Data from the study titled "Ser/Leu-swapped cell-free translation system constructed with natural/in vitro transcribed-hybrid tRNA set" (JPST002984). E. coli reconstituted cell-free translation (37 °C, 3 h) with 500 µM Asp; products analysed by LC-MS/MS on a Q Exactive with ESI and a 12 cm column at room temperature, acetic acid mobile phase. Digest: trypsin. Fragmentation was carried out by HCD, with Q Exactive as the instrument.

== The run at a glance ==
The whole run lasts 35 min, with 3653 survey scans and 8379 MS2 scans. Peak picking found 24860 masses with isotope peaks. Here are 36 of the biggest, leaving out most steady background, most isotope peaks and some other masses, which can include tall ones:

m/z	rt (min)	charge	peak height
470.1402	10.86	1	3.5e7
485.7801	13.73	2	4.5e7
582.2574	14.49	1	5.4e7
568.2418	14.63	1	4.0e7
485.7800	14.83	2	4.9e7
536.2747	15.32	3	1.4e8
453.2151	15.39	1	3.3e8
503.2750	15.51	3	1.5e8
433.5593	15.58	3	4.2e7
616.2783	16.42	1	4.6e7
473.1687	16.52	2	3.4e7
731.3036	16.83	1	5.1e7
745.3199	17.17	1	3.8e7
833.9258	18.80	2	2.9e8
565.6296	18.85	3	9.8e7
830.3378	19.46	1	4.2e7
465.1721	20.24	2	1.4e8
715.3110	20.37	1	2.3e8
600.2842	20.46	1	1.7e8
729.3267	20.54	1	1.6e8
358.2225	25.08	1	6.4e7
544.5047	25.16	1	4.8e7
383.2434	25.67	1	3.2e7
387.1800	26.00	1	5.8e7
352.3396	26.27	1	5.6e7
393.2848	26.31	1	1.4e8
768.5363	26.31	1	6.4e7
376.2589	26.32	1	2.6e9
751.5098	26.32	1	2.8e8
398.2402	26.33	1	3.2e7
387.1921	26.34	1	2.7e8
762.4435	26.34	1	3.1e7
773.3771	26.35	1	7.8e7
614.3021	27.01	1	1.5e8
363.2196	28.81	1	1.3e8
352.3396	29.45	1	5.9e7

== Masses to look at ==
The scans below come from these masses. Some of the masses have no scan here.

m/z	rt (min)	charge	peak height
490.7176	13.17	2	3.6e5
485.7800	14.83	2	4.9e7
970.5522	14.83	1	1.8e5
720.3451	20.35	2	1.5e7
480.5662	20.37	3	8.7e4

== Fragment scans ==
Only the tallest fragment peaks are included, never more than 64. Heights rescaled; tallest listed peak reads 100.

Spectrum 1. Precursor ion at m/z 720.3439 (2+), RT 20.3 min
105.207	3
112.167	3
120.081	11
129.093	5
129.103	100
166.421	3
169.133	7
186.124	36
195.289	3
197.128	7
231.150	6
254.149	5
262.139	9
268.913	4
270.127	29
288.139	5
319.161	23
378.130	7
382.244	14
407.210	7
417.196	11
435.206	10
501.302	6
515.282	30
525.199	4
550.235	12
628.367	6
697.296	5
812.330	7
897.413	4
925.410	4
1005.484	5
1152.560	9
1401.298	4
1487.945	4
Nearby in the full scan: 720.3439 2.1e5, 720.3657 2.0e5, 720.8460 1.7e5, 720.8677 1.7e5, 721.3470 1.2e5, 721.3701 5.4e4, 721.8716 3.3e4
Fragment ions:
m/z 262.139: y2
m/z 319.161: y3
m/z 515.282: y5
m/z 628.367: y6
m/z 1005.484: y9
m/z 1152.560: y10
m/z 288.139: b2
m/z 435.206: b3
m/z 550.235: b4
m/z 697.296: b5
m/z 812.330: b6
m/z 925.410: b7
m/z 270.127: b2-H2O
m/z 417.196: b3-H2O
m/z 407.210: a3
m/z 897.413: a7
m/z 169.133: int(PV-CO)
m/z 186.124: int(GK)
m/z 197.128: int(PV)
m/z 254.149: int(PVG)
m/z 378.130: int(DFD)
m/z 382.244: int(PVGK)
m/z 525.199: int(FDFD)
m/z 120.081: imm F
Shortlist: {"(+27.99)-MKFDFDLPVGKD": "90%"}

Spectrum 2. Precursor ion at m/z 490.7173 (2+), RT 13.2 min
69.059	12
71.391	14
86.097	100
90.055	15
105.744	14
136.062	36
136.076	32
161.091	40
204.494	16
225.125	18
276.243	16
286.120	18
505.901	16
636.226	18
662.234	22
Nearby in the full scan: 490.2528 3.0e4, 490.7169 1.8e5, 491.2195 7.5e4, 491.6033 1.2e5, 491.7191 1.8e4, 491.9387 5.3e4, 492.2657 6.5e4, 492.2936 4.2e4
Fragment ions:
m/z 90.055: y1
m/z 161.091: y2
m/z 636.226: b5
m/z 86.097: imm L/I
m/z 136.076: imm Y
Shortlist: {"NDENYALAA": "75%"}

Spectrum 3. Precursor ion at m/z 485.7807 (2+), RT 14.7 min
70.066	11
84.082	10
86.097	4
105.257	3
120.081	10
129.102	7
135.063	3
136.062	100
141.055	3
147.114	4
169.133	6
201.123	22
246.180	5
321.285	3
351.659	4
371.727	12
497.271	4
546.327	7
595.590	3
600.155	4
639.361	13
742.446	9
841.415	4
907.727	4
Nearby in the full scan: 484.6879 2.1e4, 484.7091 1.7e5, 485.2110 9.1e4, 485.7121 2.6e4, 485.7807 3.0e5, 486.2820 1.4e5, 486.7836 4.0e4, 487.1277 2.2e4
Fragment ions:
m/z 147.114: y1
m/z 246.180: y2
m/z 546.327: y5
m/z 742.446: y7
m/z 371.727: y7++
m/z 129.102: y1-H2O
m/z 201.123: a2
m/z 497.271: int(PVGKD)
m/z 70.066: imm P
m/z 84.082: imm K-NH3
m/z 86.097: imm L/I
Shortlist: {"DLPVGKDVK": "99%"}

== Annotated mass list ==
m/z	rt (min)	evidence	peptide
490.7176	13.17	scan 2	NDENYALAA (uncertain)
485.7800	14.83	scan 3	DLPVGKDVK
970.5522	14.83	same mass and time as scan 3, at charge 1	DLPVGKDVK
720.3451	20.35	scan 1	(+27.99)-MKFDFDLPVGKD
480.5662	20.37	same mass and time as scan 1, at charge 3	(+27.99)-MKFDFDLPVGKD